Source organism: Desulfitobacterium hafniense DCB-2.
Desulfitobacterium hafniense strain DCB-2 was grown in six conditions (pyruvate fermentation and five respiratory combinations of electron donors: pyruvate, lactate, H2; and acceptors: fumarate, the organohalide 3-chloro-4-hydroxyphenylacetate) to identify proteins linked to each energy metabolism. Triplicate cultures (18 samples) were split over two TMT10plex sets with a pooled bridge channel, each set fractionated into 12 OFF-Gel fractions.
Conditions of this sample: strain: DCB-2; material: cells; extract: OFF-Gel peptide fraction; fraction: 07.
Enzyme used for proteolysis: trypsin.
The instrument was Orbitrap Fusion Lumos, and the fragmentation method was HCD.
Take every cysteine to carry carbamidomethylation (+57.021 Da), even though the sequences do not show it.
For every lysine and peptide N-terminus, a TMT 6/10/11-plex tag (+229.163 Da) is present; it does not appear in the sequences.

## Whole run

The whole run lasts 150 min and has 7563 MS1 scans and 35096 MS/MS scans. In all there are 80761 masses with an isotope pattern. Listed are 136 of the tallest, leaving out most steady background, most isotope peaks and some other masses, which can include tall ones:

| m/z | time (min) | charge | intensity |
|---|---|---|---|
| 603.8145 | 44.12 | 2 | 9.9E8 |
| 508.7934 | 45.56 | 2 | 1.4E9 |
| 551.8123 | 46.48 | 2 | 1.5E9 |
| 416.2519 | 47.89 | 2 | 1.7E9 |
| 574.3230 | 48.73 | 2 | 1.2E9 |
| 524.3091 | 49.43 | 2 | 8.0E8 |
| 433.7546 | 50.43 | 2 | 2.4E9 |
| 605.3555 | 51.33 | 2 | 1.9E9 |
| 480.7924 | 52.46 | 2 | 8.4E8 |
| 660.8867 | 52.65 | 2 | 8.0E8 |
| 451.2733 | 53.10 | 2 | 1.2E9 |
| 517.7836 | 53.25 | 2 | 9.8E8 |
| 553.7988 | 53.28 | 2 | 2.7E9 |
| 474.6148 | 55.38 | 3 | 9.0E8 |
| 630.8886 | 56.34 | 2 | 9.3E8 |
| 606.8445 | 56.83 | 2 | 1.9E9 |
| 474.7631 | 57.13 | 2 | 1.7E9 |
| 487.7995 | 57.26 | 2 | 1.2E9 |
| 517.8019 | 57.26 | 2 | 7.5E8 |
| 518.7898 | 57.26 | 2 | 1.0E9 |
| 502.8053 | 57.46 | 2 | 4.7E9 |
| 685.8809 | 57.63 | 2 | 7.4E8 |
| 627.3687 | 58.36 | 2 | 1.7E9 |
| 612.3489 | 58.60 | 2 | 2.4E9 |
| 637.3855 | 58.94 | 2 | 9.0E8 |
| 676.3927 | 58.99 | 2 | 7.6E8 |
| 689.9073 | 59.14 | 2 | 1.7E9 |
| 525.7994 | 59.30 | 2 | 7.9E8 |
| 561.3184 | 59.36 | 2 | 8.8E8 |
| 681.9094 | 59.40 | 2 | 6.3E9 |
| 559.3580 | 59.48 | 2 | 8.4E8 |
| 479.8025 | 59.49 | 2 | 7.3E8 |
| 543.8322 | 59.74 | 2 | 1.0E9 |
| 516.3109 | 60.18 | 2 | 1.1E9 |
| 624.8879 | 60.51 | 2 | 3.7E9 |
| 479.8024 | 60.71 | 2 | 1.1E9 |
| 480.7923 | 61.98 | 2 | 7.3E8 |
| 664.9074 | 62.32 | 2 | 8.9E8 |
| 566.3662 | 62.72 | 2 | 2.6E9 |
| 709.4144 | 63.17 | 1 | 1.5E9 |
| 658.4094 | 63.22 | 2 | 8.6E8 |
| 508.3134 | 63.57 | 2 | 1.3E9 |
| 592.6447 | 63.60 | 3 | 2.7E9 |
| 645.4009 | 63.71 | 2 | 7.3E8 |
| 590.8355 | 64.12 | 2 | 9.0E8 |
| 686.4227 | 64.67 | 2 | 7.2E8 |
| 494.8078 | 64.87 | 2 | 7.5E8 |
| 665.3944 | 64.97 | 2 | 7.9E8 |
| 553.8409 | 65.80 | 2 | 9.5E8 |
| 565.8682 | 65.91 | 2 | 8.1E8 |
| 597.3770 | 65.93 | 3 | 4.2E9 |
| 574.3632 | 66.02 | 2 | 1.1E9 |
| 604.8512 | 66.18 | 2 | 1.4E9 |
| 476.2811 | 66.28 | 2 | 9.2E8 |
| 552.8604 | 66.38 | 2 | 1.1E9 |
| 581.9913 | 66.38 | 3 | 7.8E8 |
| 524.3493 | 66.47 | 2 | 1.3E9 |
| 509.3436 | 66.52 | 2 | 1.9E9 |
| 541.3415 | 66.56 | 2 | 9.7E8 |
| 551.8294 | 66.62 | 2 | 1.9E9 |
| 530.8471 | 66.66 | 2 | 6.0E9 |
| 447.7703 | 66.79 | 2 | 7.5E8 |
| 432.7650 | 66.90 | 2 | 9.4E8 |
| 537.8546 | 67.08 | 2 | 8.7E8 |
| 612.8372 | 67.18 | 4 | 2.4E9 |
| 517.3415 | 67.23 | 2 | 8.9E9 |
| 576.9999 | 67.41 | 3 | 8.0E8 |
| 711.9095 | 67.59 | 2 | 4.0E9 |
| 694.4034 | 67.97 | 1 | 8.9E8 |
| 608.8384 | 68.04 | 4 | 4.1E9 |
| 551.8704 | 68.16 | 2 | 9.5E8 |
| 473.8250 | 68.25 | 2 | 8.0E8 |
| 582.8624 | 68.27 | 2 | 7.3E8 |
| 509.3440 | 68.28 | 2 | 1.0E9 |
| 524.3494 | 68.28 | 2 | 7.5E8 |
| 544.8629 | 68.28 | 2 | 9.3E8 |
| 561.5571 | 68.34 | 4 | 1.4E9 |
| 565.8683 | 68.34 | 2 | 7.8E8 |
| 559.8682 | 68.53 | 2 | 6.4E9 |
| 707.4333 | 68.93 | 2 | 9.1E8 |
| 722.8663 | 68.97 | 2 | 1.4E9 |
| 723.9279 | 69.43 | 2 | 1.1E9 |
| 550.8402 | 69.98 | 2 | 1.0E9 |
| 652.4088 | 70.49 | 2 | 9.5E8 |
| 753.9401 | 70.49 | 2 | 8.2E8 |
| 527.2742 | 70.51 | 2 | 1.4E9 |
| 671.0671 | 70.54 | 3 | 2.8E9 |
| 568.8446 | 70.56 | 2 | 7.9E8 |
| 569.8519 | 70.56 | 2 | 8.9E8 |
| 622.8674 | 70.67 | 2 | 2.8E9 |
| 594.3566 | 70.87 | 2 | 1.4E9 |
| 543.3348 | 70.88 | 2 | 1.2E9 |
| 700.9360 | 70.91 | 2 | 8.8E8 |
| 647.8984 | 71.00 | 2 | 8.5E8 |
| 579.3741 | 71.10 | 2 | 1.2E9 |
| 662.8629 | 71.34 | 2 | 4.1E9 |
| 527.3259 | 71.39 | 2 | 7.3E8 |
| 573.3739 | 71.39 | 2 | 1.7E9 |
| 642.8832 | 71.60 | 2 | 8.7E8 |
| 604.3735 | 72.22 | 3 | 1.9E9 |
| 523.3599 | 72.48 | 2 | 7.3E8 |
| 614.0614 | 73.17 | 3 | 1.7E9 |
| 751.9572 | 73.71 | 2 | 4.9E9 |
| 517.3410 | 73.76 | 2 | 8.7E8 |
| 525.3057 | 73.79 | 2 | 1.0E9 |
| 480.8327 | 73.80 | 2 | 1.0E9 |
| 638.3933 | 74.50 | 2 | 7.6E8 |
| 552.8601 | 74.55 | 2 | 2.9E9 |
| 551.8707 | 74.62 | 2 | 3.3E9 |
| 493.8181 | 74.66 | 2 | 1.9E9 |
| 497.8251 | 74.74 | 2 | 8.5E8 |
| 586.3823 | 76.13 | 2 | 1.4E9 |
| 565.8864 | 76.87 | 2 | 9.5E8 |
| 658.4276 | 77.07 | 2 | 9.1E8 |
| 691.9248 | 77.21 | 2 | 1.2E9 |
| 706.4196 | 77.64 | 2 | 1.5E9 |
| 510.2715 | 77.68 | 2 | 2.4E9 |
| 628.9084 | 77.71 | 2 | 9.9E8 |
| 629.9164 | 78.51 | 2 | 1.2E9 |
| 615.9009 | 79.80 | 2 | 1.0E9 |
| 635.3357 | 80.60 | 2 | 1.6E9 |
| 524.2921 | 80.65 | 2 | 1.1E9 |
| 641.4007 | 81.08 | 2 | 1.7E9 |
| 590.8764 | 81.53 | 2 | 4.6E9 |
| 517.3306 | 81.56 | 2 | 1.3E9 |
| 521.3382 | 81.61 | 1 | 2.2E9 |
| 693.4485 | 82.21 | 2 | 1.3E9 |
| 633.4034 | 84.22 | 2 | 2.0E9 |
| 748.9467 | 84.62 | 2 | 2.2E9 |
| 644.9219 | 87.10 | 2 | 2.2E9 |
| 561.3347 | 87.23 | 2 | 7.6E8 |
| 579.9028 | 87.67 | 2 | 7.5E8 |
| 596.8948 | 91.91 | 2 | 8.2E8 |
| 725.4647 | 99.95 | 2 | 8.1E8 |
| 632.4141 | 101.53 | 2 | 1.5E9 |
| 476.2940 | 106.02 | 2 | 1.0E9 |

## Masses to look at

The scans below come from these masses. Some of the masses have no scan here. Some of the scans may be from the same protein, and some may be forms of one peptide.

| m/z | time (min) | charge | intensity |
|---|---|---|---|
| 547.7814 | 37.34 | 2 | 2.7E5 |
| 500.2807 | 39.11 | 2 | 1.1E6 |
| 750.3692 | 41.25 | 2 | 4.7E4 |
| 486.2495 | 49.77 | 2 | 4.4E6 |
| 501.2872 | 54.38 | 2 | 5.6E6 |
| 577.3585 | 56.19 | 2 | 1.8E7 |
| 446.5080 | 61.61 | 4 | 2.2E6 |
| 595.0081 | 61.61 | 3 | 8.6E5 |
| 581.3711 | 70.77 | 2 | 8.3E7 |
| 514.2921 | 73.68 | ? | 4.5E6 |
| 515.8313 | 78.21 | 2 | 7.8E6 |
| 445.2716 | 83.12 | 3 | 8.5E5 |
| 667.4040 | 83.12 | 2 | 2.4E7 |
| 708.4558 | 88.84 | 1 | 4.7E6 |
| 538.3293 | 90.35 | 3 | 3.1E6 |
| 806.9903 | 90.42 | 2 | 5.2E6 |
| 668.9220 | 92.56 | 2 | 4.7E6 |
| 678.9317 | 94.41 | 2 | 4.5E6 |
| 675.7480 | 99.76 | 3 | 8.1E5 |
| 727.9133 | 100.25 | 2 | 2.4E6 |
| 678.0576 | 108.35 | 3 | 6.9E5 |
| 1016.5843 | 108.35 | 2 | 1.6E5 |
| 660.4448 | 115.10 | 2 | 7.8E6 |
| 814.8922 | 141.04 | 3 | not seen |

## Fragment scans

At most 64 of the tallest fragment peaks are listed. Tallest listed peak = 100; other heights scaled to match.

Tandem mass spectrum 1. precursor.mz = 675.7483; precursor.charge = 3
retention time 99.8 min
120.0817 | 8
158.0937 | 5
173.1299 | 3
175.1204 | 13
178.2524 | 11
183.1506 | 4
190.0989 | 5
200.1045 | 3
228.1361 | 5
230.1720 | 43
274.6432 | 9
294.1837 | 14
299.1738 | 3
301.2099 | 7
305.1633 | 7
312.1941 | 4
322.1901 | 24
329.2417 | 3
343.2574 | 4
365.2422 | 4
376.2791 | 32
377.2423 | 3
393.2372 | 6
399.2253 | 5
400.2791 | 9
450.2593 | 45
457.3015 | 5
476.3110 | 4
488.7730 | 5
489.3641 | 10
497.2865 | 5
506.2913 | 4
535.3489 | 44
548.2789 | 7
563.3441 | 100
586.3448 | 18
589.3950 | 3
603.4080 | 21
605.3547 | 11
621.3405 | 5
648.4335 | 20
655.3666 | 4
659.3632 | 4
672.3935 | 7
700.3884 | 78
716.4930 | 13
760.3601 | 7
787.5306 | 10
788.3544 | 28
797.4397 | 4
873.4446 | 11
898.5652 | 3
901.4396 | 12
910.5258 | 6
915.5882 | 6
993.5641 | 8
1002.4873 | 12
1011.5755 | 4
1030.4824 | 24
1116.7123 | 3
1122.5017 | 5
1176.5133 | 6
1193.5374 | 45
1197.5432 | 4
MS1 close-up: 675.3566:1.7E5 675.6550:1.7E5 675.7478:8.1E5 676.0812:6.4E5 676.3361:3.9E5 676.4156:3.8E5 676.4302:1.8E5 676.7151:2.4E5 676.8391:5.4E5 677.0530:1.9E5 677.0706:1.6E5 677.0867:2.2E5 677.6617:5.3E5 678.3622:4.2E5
Peptide candidates:
- AVGENPLTVQAINLK, probability 99%
From: Transcriptional regulator, XRE family (Dhaf_1696, B8FPS8)
Ion assignments:
ion	m/z
whole tag	230.1720
int PLT-H2O	294.1837
int VQA	299.1738
b1	301.2099
int PLT	312.1941
y1	376.2791
b2	400.2791
b3	457.3015
y2	489.3641
b4	586.3448
y3	603.4080
a5	672.3935
b5	700.3884
y4	716.4930
y5	787.5306
b6	797.4397
y6-NH3	898.5652
b7	910.5258
y6	915.5882
b8-H2O	993.5641
b8	1011.5755

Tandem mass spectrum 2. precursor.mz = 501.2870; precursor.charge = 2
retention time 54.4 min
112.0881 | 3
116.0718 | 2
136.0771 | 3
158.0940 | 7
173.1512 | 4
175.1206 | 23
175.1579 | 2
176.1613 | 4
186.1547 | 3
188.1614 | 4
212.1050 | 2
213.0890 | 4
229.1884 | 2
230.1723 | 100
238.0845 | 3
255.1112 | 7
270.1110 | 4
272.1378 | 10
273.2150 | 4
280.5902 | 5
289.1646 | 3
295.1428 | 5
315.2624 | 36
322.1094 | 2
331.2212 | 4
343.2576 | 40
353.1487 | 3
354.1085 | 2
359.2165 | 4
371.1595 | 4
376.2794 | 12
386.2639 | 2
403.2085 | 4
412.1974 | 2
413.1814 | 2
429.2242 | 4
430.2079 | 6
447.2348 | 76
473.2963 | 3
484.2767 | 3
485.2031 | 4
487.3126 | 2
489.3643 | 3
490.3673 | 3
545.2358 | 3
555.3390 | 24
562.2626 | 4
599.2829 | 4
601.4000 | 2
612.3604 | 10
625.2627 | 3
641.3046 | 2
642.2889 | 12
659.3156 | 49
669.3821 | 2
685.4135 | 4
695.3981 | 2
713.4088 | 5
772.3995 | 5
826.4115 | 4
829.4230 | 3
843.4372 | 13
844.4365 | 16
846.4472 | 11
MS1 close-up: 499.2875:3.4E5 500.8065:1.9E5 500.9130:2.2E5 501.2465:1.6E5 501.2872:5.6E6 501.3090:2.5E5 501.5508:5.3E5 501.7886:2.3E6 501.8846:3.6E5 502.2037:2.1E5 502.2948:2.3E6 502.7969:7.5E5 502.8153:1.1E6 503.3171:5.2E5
Peptide candidates:
- IPDGTNR, probability 99%
From: Transcriptional regulator, XRE family (Dhaf_1696, B8FPS8)
Ion assignments:
ion	m/z
imm. R-NH3	112.0881
y1-NH3	158.0940
y1	175.1206
int PD	213.0890
whole tag	230.1723
int PDG	270.1110
y2-NH3	272.1378
y2	289.1646
a1	315.2624
b1	343.2576
int PDGT	371.1595
y4-H2O	429.2242
y4-NH3	430.2079
y4	447.2348
int PDGTN	485.2031
y5-NH3	545.2358
b3	555.3390
y5	562.2626
b4	612.3604
y6-H2O	641.3046
y6-NH3	642.2889
y6	659.3156
a5	685.4135
b5-H2O	695.3981
b5	713.4088

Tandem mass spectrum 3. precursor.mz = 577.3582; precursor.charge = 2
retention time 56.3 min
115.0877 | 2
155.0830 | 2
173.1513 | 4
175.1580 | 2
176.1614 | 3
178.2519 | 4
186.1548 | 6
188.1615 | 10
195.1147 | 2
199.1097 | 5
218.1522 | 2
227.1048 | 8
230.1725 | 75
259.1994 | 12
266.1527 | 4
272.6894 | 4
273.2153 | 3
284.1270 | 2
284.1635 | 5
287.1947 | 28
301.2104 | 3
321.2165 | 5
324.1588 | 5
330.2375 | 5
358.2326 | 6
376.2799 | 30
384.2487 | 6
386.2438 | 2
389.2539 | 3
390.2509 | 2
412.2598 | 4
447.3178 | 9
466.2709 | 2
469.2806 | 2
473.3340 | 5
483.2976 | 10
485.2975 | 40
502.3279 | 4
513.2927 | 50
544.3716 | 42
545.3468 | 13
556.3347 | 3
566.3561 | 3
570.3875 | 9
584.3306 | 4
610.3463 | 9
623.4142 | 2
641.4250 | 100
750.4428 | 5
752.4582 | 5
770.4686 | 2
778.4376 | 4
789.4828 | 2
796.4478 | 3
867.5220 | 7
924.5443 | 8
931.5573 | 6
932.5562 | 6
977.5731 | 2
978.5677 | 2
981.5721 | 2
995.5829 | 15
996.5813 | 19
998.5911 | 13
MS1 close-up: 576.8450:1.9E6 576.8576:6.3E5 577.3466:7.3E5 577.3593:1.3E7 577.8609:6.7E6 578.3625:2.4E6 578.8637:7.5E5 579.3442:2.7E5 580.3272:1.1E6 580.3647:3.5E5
Peptide candidates:
- GPEPPAK, probability 85%
Ion assignments:
ion	m/z
int PP	195.1147
int PE-CO	199.1097
int PE	227.1048
whole tag	230.1725
a1	259.1994
int PPA	266.1527
b1	287.1947
y4++	321.2165
int PEP	324.1588
y1	376.2799
b2	384.2487
y2	447.3178
a3	485.2975
b3	513.2927
y3	544.3716
b4	610.3463
y4-H2O	623.4142
y4	641.4250
a6	750.4428
y5-H2O	752.4582
y5	770.4686
b6	778.4376
y6	867.5220

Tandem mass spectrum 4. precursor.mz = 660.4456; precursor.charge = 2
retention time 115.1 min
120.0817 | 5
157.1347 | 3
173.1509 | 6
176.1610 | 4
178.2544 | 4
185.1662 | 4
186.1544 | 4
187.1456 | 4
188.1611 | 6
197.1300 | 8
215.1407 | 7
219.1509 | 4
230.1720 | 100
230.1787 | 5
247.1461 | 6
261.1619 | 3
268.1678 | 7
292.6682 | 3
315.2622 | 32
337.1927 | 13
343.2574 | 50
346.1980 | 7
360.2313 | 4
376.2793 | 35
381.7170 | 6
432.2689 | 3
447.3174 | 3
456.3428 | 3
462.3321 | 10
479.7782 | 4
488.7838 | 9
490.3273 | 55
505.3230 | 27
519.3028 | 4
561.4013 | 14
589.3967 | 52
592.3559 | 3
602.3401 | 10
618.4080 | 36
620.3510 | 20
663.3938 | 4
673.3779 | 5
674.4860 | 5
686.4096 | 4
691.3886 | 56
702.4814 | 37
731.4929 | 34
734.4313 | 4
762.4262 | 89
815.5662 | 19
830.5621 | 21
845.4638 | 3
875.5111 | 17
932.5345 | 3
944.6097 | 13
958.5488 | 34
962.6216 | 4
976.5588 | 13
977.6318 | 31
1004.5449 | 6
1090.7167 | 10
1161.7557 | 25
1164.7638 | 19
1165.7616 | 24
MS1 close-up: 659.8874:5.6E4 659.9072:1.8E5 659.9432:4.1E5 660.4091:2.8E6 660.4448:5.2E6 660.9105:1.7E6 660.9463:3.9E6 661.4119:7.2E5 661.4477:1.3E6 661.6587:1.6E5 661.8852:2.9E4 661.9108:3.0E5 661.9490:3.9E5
Peptide candidates:
- LFVILEK, probability 99%
From: DUF1156 domain-containing protein (Dhaf_0638, B8FV57)
Ion assignments:
ion	m/z
imm. F	120.0817
int FV-CO	219.1509
whole tag	230.1720
int FV	247.1461
a1	315.2622
b1	343.2574
int FVI	360.2313
y1	376.2793
a2	462.3321
b2	490.3273
y2	505.3230
a3	561.4013
b3	589.3967
y3	618.4080
a4	674.4860
b4	702.4814
y4	731.4929
b5	815.5662
y5	830.5621
b6	944.6097
y6	977.6318

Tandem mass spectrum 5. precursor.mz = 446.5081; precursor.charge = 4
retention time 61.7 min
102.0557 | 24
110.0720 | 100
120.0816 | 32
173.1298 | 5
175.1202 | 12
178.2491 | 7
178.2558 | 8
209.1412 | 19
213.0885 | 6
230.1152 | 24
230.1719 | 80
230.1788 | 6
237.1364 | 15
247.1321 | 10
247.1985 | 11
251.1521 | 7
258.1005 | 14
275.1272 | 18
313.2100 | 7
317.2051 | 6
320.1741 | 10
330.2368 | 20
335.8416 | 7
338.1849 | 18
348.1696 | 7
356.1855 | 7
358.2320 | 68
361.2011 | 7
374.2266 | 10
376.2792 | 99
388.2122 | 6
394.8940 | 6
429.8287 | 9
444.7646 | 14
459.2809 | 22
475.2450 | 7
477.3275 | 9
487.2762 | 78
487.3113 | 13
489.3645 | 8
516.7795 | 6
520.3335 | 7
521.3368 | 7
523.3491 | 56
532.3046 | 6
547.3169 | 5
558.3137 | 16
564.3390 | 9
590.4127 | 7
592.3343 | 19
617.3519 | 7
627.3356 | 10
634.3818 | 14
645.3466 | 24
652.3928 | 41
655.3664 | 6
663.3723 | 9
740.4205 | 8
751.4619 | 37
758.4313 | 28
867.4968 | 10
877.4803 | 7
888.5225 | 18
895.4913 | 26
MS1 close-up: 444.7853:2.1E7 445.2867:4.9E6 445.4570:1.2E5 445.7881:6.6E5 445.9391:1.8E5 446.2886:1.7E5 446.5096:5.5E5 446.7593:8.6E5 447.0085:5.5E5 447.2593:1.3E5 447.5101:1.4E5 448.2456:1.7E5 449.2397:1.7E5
Peptide candidates:
- QEASLHHVEFK, probability 99%
From: Hydrogenase, Fe-only (Dhaf_2037, B8FRF9)
Ion assignments:
ion	m/z
imm. E	102.0557
imm. H	110.0720
imm. F	120.0816
int HV-CO	209.1412
whole tag	230.1719
int HV	237.1364
int HH-CO	247.1321
int LH	251.1521
int HH	275.1272
int SLH-H2O	320.1741
a1	330.2368
int SLH	338.1849
b1	358.2320
y1	376.2792
int LHH	388.2122
y5++	444.7646
a2	459.2809
int SLHH	475.2450
b2	487.2762
b7++	516.7795
y2	523.3491
b3	558.3137
a4	617.3519
b4-H2O	627.3356
y3-H2O	634.3818
b4	645.3466
y3	652.3928
b5-H2O	740.4205
y4	751.4619
b5	758.4313
a6	867.4968
b6-H2O	877.4803
y5	888.5225
b6	895.4913

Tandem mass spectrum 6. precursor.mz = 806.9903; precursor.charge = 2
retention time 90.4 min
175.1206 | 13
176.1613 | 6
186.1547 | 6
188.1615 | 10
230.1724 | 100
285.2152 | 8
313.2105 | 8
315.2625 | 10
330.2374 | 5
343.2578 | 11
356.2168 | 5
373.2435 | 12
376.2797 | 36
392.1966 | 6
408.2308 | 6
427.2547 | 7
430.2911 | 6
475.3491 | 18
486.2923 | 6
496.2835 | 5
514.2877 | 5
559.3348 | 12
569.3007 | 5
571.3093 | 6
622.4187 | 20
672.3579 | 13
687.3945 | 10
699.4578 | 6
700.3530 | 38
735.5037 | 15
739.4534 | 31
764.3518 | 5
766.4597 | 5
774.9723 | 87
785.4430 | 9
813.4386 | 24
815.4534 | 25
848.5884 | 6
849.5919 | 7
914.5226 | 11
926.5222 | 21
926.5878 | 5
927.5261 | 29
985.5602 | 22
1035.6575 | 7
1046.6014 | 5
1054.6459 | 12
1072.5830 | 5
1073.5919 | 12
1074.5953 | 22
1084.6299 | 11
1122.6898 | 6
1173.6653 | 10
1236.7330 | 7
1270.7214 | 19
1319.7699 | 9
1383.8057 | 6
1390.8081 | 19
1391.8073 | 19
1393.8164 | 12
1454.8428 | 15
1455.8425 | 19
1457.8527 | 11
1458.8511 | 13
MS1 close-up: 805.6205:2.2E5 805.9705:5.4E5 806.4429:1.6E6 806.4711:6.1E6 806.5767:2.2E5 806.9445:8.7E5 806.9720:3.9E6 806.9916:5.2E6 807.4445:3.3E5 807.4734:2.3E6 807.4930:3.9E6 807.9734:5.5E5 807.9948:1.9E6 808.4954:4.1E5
Peptide candidates:
- LSEQQVAVIQLR, probability 99%
From: RNA polymerase, sigma-24 subunit, ECF subfamily (Dhaf_2838, B8FXE3)
Ion assignments:
ion	m/z
y1	175.1206
whole tag	230.1724
a1	315.2625
b1	343.2578
b2	430.2911
b3	559.3348
b4	687.3945
y6	699.4578
b5	815.4534
b6	914.5226
y8	926.5878
b7	985.5602
y9	1054.6459
b8	1084.6299
y11	1270.7214
Likely interfering peptide: M(ox)NSGEILFVK, charge 2, m/z 806.47; its peaks: y1 376.2797, y2 475.3491, y3 622.4187, y4 735.5037, b5 764.3518, y5 848.5884

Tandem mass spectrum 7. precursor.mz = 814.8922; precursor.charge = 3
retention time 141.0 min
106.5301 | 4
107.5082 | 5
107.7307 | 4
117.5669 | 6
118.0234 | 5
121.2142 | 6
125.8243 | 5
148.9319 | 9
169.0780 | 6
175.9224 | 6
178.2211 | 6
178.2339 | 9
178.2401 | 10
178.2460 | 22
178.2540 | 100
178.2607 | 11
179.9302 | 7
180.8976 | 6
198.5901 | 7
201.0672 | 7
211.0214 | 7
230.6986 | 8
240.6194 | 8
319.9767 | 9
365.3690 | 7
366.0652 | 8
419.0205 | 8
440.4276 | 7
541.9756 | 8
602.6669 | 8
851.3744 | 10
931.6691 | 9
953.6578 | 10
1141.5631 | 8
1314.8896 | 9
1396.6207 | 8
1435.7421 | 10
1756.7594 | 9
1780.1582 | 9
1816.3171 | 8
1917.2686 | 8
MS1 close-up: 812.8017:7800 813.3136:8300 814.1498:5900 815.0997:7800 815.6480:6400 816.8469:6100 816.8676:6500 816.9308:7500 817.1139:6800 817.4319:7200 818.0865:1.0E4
Peptide candidates: no confident match

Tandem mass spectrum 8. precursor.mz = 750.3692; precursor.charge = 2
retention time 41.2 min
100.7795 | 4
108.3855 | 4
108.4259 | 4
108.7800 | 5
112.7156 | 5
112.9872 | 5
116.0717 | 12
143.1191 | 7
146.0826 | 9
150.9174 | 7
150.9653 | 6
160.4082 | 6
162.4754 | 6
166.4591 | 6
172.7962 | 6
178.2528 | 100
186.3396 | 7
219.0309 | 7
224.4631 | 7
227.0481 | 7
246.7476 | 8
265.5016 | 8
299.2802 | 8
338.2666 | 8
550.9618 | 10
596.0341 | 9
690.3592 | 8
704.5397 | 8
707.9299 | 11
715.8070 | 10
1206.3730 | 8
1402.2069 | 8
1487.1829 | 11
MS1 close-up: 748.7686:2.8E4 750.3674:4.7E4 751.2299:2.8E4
Peptide candidates: no confident match

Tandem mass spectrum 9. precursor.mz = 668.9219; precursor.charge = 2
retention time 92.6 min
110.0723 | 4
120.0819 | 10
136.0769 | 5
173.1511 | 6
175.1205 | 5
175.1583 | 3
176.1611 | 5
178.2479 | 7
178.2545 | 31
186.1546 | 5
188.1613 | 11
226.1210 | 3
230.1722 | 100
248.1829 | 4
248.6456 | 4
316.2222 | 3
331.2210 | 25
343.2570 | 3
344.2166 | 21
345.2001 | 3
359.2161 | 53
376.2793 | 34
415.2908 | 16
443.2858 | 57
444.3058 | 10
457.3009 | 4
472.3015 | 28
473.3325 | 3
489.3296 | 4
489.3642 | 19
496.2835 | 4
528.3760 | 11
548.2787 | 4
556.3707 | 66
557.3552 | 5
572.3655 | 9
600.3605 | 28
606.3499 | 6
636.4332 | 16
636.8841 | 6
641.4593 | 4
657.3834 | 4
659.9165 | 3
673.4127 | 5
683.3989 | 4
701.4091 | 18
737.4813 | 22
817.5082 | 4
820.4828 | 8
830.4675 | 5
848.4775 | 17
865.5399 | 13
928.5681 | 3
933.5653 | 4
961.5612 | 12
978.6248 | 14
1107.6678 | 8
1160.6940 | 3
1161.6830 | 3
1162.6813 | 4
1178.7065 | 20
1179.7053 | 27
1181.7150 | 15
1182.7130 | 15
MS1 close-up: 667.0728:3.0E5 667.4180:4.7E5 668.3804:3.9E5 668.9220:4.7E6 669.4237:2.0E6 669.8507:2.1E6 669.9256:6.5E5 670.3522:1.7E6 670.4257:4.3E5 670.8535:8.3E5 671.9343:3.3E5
Peptide candidates:
- ELQTFLK, probability 99%
From: PHP domain protein (Dhaf_2957, B8FYQ7)
Ion assignments:
ion	m/z
imm. F	120.0819
whole tag	230.1722
a1	331.2210
b1	359.2161
y1	376.2793
a2	444.3058
b2	472.3015
y2	489.3642
a3	572.3655
b3	600.3605
y3	636.4332
prec-H2O++	659.9165
a4	673.4127
b4-H2O	683.3989
b4	701.4091
y4	737.4813
a5	820.4828
b5-H2O	830.4675
b5	848.4775
y5	865.5399
a6	933.5653
b6	961.5612
y6	978.6248

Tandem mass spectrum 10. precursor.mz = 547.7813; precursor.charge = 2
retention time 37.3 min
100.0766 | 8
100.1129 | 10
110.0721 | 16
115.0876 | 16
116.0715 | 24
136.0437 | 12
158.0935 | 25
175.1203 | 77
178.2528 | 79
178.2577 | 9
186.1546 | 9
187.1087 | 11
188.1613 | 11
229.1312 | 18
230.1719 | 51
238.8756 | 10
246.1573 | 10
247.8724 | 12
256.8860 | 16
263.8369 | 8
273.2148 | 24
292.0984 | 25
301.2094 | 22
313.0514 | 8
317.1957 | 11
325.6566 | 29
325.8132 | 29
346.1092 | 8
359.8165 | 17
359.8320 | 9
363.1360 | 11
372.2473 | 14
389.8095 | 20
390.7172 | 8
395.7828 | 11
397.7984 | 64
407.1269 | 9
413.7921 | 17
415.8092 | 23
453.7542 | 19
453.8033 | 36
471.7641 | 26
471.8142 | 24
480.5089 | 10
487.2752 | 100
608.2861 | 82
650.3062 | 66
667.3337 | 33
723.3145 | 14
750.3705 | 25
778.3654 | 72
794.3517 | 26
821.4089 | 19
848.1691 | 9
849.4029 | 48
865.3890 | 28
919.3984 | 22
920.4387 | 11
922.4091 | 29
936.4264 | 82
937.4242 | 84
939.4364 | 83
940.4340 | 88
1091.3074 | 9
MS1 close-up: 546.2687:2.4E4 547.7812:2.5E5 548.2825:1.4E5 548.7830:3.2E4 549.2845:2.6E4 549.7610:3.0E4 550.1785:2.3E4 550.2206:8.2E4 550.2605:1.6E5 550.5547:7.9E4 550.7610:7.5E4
Peptide candidates:
- AADM(diox)QAAR, probability 90%
From: DUF1156 domain-containing protein (Dhaf_0638, B8FV57)
Ion assignments:
ion	m/z
y1-NH3	158.0935
y1	175.1203
y2-NH3	229.1312
whole tag	230.1719
y2	246.1573
a1	273.2148
b1	301.2094
y3	317.1957
int M(diox)QA	363.1360
b2	372.2473
int DM(diox)Q	407.1269
b3	487.2752
y5	608.2861
b4	650.3062
y6	723.3145
a5	750.3705
b5	778.3654
y7	794.3517
a6	821.4089
b6	849.4029
b7	920.4387

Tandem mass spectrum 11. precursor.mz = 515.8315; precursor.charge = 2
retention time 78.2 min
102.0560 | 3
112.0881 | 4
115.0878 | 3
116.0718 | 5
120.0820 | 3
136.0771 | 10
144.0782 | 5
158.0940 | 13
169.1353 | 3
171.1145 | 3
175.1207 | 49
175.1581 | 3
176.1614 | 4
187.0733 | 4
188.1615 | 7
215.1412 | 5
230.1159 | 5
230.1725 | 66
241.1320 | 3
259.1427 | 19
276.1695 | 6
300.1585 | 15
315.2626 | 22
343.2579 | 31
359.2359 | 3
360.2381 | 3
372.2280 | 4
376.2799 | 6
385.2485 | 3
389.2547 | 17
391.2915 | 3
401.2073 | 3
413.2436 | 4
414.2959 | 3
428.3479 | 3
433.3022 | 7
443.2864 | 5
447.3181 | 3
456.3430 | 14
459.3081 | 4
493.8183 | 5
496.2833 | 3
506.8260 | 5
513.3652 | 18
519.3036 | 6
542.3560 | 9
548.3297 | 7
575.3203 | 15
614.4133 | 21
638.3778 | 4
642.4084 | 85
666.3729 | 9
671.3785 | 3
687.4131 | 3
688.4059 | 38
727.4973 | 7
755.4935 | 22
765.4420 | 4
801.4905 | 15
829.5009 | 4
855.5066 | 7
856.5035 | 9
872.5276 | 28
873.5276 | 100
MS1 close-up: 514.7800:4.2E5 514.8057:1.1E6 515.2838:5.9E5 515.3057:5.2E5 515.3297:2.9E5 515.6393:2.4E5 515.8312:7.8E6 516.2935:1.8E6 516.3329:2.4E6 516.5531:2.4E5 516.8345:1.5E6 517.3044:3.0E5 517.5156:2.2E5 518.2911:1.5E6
Peptide candidates:
- IIGEITR, probability 99%
From: FAD linked oxidase domain protein (Dhaf_0708, B8FVY6)
Ion assignments:
ion	m/z
imm. E	102.0560
imm. R-NH3	112.0881
y1-NH3	158.0940
int IG	171.1145
y1	175.1207
int GE	187.0733
int IT	215.1412
whole tag	230.1725
y2-NH3	259.1427
y2	276.1695
int IGE	300.1585
a1	315.2626
b1	343.2579
y3-NH3	372.2280
y3	389.2547
int GEIT	401.2073
int IGEI	413.2436
a2	428.3479
b2	456.3430
prec-H2O++	506.8260
b3	513.3652
y5	575.3203
a4	614.4133
b4	642.4084
y6-NH3	671.3785
y6	688.4059
a5	727.4973
b5	755.4935

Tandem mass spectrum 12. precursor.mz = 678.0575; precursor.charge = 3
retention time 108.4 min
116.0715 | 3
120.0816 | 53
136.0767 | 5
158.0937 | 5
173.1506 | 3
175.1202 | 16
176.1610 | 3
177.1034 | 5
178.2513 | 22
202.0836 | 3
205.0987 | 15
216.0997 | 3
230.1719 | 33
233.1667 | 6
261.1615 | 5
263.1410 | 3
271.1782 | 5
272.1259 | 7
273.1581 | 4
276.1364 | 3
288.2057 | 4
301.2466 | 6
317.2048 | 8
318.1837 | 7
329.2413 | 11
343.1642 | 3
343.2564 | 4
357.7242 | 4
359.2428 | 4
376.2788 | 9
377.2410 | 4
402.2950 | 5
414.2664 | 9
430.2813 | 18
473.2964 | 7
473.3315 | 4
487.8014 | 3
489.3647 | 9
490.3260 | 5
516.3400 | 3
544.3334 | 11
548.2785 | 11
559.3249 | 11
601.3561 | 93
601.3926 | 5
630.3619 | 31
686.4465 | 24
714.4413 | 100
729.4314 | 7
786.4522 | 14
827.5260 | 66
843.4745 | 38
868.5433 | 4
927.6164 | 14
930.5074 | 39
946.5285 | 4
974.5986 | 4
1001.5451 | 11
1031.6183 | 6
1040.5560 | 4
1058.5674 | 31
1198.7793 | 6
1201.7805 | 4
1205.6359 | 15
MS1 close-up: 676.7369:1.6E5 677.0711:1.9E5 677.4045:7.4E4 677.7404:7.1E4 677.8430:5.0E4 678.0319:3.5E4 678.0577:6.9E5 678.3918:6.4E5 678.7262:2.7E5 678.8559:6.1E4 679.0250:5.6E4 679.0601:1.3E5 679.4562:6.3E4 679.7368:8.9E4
Peptide candidates:
- VSGAGILFGASGGVAEAALR, probability 99%
From: Hydrogenase, Fe-only (Dhaf_2037, B8FRF9)
Ion assignments:
ion	m/z
imm. F	120.0816
y1-NH3	158.0937
y1	175.1202
int FG-CO	177.1034
int SGG	202.0836
int FG	205.0987
int SGA	216.0997
whole tag	230.1719
int LF-CO	233.1667
int LF	261.1615
y2-NH3	271.1782
int AEA	272.1259
int FGA	276.1364
y2	288.2057
a1	301.2466
int LFG	318.1837
b1	329.2413
int AEAA	343.1642
y3	359.2428
y4	430.2813
b3	473.2964
a4	516.3400
b4	544.3334
y5	559.3249
b5	601.3561
y6	630.3619
a6	686.4465
b6	714.4413
y7	729.4314
y8	786.4522
b7	827.5260
y9	843.4745
y10	930.5074
b8	974.5986
y11	1001.5451
b9	1031.6183
y12-H2O	1040.5560
y12	1058.5674
y13	1205.6359

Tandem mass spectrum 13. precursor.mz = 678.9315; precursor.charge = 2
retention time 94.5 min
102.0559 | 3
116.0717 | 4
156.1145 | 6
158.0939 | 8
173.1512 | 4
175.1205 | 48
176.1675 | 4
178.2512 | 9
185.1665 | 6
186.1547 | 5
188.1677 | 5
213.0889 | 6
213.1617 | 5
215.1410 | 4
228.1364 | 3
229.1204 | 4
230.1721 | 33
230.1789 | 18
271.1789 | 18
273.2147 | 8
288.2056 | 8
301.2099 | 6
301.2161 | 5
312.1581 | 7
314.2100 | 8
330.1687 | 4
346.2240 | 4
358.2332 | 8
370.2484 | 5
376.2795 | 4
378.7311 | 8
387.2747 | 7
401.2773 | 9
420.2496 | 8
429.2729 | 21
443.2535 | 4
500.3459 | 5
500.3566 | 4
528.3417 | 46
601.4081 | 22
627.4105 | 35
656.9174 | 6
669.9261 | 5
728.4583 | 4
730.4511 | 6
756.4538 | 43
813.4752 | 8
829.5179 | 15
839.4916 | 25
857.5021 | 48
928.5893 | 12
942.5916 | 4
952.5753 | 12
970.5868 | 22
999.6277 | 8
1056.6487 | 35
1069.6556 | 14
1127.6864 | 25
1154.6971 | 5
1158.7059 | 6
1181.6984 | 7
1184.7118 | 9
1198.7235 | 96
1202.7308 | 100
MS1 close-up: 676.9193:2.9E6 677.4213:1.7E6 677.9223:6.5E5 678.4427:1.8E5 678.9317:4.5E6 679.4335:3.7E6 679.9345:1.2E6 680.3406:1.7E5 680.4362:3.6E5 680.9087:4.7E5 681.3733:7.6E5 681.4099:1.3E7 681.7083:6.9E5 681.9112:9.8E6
Peptide candidates:
- AGAVVETLVIR, probability 99%
From: Phosphoribosylformylglycinamidine synthase (Dhaf_1471, B8FNZ8)
Ion assignments:
ion	m/z
imm. E	102.0559
y1-NH3	158.0939
y1	175.1205
int LV-CO	185.1665
int LV	213.1617
int TL	215.1410
int GAV	228.1364
int VE	229.1204
whole tag	230.1721
y2-NH3	271.1789
a1	273.2147
y2	288.2056
b1	301.2099
int VET-H2O	312.1581
int TLV	314.2100
int VET	330.1687
b2	358.2332
y3-NH3	370.2484
y3	387.2747
a3	401.2773
b3	429.2729
int VETL	443.2535
a4	500.3459
y4	500.3566
b4	528.3417
y5	601.4081
b5	627.4105
prec-H2O++	669.9261
a6	728.4583
y6	730.4511
b6	756.4538
y7	829.5179
b7-H2O	839.4916
b7	857.5021
y8	928.5893
a8	942.5916
b8-H2O	952.5753
b8	970.5868
y9	999.6277
y10	1056.6487
b9	1069.6556

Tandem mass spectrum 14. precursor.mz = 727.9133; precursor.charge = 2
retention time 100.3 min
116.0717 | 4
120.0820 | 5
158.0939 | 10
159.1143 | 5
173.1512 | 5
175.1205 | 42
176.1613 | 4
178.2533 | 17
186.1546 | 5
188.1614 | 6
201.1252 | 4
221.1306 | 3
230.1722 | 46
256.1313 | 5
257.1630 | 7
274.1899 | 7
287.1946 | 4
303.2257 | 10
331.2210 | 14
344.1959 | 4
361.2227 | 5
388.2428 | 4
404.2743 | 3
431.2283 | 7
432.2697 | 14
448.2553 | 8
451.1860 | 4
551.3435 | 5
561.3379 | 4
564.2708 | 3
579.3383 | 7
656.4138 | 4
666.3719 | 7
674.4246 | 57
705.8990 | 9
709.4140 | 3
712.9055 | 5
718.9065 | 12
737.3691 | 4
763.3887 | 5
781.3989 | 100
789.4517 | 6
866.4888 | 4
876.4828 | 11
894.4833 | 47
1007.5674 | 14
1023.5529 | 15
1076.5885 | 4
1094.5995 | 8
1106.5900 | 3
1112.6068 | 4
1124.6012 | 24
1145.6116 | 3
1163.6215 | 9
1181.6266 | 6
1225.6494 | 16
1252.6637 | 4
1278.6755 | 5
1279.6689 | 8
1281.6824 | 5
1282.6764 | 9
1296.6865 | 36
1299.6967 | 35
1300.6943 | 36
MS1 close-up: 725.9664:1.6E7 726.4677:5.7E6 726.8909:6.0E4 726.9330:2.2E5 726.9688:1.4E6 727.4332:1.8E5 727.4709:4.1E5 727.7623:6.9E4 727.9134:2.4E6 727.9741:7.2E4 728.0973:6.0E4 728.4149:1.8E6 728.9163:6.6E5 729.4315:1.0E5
Peptide candidates:
- TTFSDLISSVR, probability 99%
From: DUF1156 domain-containing protein (Dhaf_0638, B8FV57)
Ion assignments:
ion	m/z
imm. F	120.0820
y1-NH3	158.0939
y1	175.1205
int IS	201.1252
whole tag	230.1722
y2-NH3	257.1630
y2	274.1899
a1	303.2257
b1	331.2210
y3-NH3	344.1959
y3	361.2227
a2	404.2743
y4-NH3	431.2283
b2	432.2697
y4	448.2553
int TFSD	451.1860
a3	551.3435
y5	561.3379
b3	579.3383
y6-H2O	656.4138
b4	666.3719
y6	674.4246
prec-H2O++	718.9065
b5-H2O	763.3887
b5	781.3989
y7	789.4517
a6	866.4888
y8	876.4828
b6	894.4833
b7	1007.5674
y9	1023.5529
b8-H2O	1076.5885
b8	1094.5995
y10-H2O	1106.5900
y10	1124.6012
b9-H2O	1163.6215
b9	1181.6266

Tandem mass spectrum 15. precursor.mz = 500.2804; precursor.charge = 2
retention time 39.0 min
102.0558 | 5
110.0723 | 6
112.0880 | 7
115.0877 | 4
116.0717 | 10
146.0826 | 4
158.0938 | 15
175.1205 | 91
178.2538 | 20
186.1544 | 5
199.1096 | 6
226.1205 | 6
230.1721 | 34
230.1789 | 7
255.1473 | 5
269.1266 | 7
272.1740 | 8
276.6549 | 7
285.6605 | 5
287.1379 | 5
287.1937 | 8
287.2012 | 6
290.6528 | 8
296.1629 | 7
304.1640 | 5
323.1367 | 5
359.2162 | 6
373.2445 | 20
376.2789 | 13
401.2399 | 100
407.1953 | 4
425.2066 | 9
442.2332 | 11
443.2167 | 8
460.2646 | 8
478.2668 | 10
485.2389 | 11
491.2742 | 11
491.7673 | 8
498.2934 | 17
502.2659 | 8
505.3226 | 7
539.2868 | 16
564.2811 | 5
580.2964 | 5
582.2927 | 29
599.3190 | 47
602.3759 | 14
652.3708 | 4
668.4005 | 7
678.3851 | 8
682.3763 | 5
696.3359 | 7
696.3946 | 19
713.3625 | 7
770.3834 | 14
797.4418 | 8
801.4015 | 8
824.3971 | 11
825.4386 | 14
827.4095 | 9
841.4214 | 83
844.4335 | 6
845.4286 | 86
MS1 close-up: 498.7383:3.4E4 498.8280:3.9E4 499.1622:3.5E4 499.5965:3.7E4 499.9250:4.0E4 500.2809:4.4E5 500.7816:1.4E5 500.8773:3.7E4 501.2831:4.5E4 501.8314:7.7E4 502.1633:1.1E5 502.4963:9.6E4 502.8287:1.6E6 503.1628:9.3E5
Peptide candidates:
- GNPPTER, probability 95%
From: Phosphoribosylformylglycinamidine synthase (Dhaf_1471, B8FNZ8)
Ion assignments:
ion	m/z
imm. E	102.0558
imm. R-NH3	112.0880
y1-NH3	158.0938
y1	175.1205
int PT	199.1096
whole tag	230.1721
y2-NH3	287.1379
b1	287.1937
int PPT	296.1629
y2	304.1640
a2	373.2445
b2	401.2399
int PPTE	425.2066
y4-NH3	485.2389
prec-H2O++	491.2742
prec-NH3++	491.7673
b3	498.2934
y4	502.2659
y5-NH3	582.2927
y5	599.3190
a5	668.4005
b5-H2O	678.3851
y6-NH3	696.3359
b5	696.3946
y6	713.3625
a6	797.4418
b6	825.4386

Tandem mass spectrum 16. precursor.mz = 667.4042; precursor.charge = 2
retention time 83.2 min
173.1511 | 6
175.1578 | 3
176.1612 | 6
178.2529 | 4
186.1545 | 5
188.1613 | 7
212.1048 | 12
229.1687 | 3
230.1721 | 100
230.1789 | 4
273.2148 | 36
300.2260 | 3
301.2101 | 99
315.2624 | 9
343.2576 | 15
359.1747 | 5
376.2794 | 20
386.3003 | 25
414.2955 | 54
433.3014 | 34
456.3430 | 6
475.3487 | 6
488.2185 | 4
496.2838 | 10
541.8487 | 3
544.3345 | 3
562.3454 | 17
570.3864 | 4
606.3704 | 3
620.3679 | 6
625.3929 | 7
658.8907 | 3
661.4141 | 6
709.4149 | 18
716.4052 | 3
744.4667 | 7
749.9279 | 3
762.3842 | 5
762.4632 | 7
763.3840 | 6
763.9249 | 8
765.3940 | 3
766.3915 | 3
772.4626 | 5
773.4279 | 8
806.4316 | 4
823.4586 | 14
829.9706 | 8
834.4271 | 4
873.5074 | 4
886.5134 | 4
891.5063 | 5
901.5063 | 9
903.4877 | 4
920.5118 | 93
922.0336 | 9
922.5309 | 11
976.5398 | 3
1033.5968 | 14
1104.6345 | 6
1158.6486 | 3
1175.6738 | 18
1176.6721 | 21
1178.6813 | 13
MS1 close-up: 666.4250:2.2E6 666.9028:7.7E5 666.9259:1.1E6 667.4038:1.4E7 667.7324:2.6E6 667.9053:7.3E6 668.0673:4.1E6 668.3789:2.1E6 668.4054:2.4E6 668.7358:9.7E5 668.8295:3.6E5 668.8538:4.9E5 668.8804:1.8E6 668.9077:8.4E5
Peptide candidates:
- ALPNFEGK, probability 99%
From: RNA polymerase, sigma-24 subunit, ECF subfamily (Dhaf_2838, B8FXE3)
Ion assignments:
ion	m/z
int PN	212.1048
whole tag	230.1721
a1	273.2148
b1	301.2101
int PNF	359.1747
y1	376.2794
a2	386.3003
b2	414.2955
y2	433.3014
int PNFE	488.2185
y3-H2O	544.3345
y3	562.3454
b4	625.3929
prec-NH3++	658.8907
y4	709.4149
a5	744.4667
b5	772.4626
y5-NH3	806.4316
y5	823.4586
a6	873.5074
b6	901.5063
y6-NH3	903.4877
y6	920.5118
y7	1033.5968

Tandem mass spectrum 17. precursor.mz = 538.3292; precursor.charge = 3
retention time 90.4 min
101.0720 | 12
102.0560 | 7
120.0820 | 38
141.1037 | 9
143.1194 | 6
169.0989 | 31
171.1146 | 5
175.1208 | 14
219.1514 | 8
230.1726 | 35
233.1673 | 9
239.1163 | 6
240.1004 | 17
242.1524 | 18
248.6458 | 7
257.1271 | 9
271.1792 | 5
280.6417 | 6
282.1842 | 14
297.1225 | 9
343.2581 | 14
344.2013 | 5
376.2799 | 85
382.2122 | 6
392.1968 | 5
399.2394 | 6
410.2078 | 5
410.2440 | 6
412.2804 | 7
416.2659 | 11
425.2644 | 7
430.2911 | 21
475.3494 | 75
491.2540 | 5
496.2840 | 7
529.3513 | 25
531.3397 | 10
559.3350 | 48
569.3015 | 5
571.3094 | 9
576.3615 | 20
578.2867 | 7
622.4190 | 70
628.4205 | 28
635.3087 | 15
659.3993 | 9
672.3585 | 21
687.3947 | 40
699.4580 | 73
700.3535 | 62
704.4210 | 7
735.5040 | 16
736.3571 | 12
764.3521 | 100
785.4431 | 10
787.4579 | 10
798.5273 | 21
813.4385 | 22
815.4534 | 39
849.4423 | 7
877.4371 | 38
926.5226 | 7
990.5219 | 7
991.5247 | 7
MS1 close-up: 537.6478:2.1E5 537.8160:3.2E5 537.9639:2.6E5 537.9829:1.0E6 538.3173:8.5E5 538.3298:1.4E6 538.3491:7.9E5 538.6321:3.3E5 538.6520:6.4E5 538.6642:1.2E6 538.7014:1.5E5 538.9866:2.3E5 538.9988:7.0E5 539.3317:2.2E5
Same neutral mass as scan 6, at another charge and at about the same time. The peaks in common include that scan's b1, b2, b3, b4, b5, y1 and y6.
Peptide candidates:
- LSEQQVAVIQLR, probability 99%
From: RNA polymerase, sigma-24 subunit, ECF subfamily (Dhaf_2838, B8FXE3)
Ion assignments:
ion	m/z
imm. Q	101.0720
imm. E	102.0560
y1	175.1208
whole tag	230.1726
y2-NH3	271.1792
b1	343.2581
y3-NH3	399.2394
b2-H2O	412.2804
y3	416.2659
b2	430.2911
y4	529.3513
a3	531.3397
b3	559.3350
y5	628.4205
a4	659.3993
b4	687.3947
y6	699.4580
a5	787.4579
y7	798.5273
b5	815.4534
Likely interfering peptide: M(ox)NSGEILFVK, charge 3, m/z 537.98; its peaks: y1 376.2799, y2 475.3494, b2 491.2540, b3 578.2867, y3 622.4190, b4 635.3087, y4 735.5040, b5 764.3521, b6 877.4371, b7 990.5219

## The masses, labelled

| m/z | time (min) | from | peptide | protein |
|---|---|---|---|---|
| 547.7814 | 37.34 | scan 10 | AADM(diox)QAAR | DUF1156 domain-containing protein (B8FV57) |
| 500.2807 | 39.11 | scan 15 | GNPPTER | Phosphoribosylformylglycinamidine synthase (B8FNZ8) |
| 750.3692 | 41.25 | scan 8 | unlabelled | - |
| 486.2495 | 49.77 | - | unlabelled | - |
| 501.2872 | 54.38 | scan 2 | IPDGTNR | Transcriptional regulator, XRE family (B8FPS8) |
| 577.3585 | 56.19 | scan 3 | GPEPPAK | - |
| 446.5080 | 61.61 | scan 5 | QEASLHHVEFK | Hydrogenase, Fe-only (B8FRF9) |
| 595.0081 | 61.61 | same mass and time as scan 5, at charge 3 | QEASLHHVEFK | Hydrogenase, Fe-only (B8FRF9) |
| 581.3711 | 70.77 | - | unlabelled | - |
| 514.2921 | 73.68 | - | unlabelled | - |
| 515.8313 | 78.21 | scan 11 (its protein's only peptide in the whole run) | IIGEITR | FAD linked oxidase domain protein (B8FVY6) (rests on one peptide) |
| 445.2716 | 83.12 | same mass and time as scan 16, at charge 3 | ALPNFEGK | RNA polymerase, sigma-24 subunit, ECF subfamily (B8FXE3) |
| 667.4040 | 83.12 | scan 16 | ALPNFEGK | RNA polymerase, sigma-24 subunit, ECF subfamily (B8FXE3) |
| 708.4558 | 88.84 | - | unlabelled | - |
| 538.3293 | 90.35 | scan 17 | LSEQQVAVIQLR | RNA polymerase, sigma-24 subunit, ECF subfamily (B8FXE3) |
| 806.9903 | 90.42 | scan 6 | LSEQQVAVIQLR | RNA polymerase, sigma-24 subunit, ECF subfamily (B8FXE3) |
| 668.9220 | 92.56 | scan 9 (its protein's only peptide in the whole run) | ELQTFLK | PHP domain protein (B8FYQ7) (rests on one peptide) |
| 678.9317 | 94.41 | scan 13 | AGAVVETLVIR | Phosphoribosylformylglycinamidine synthase (B8FNZ8) |
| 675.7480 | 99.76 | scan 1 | AVGENPLTVQAINLK | Transcriptional regulator, XRE family (B8FPS8) |
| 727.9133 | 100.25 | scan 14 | TTFSDLISSVR | DUF1156 domain-containing protein (B8FV57) |
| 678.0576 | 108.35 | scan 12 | VSGAGILFGASGGVAEAALR | Hydrogenase, Fe-only (B8FRF9) |
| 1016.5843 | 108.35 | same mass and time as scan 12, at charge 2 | VSGAGILFGASGGVAEAALR | Hydrogenase, Fe-only (B8FRF9) |
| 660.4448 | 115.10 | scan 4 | LFVILEK | DUF1156 domain-containing protein (B8FV57) |
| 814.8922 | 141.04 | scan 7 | unlabelled | - |

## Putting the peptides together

- Scans 1 and 2: 2 peptides of Transcriptional regulator, XRE family (Dhaf_1696, B8FPS8). These scans cover residues 105-119 and 144-150 of its 371 residues.
- Scans 4, 10 and 14: 3 peptides of DUF1156 domain-containing protein (Dhaf_0638, B8FV57). These scans cover residues 79-85, 386-396 and 888-895 of its 906 residues.
- Scans 5 and 12: 2 peptides of Hydrogenase, Fe-only (Dhaf_2037, B8FRF9). These scans cover residues 594-604 and 891-910 of its 1150 residues.
- Scans 6, 16 and 17: 2 peptides of RNA polymerase, sigma-24 subunit, ECF subfamily (Dhaf_2838, B8FXE3). These scans cover residues 44-51 and 113-124 of its 169 residues.
- Scans 13 and 15: 2 peptides of Phosphoribosylformylglycinamidine synthase (Dhaf_1471, B8FNZ8). These scans cover residues 487-493 and 1043-1053 of its 1284 residues.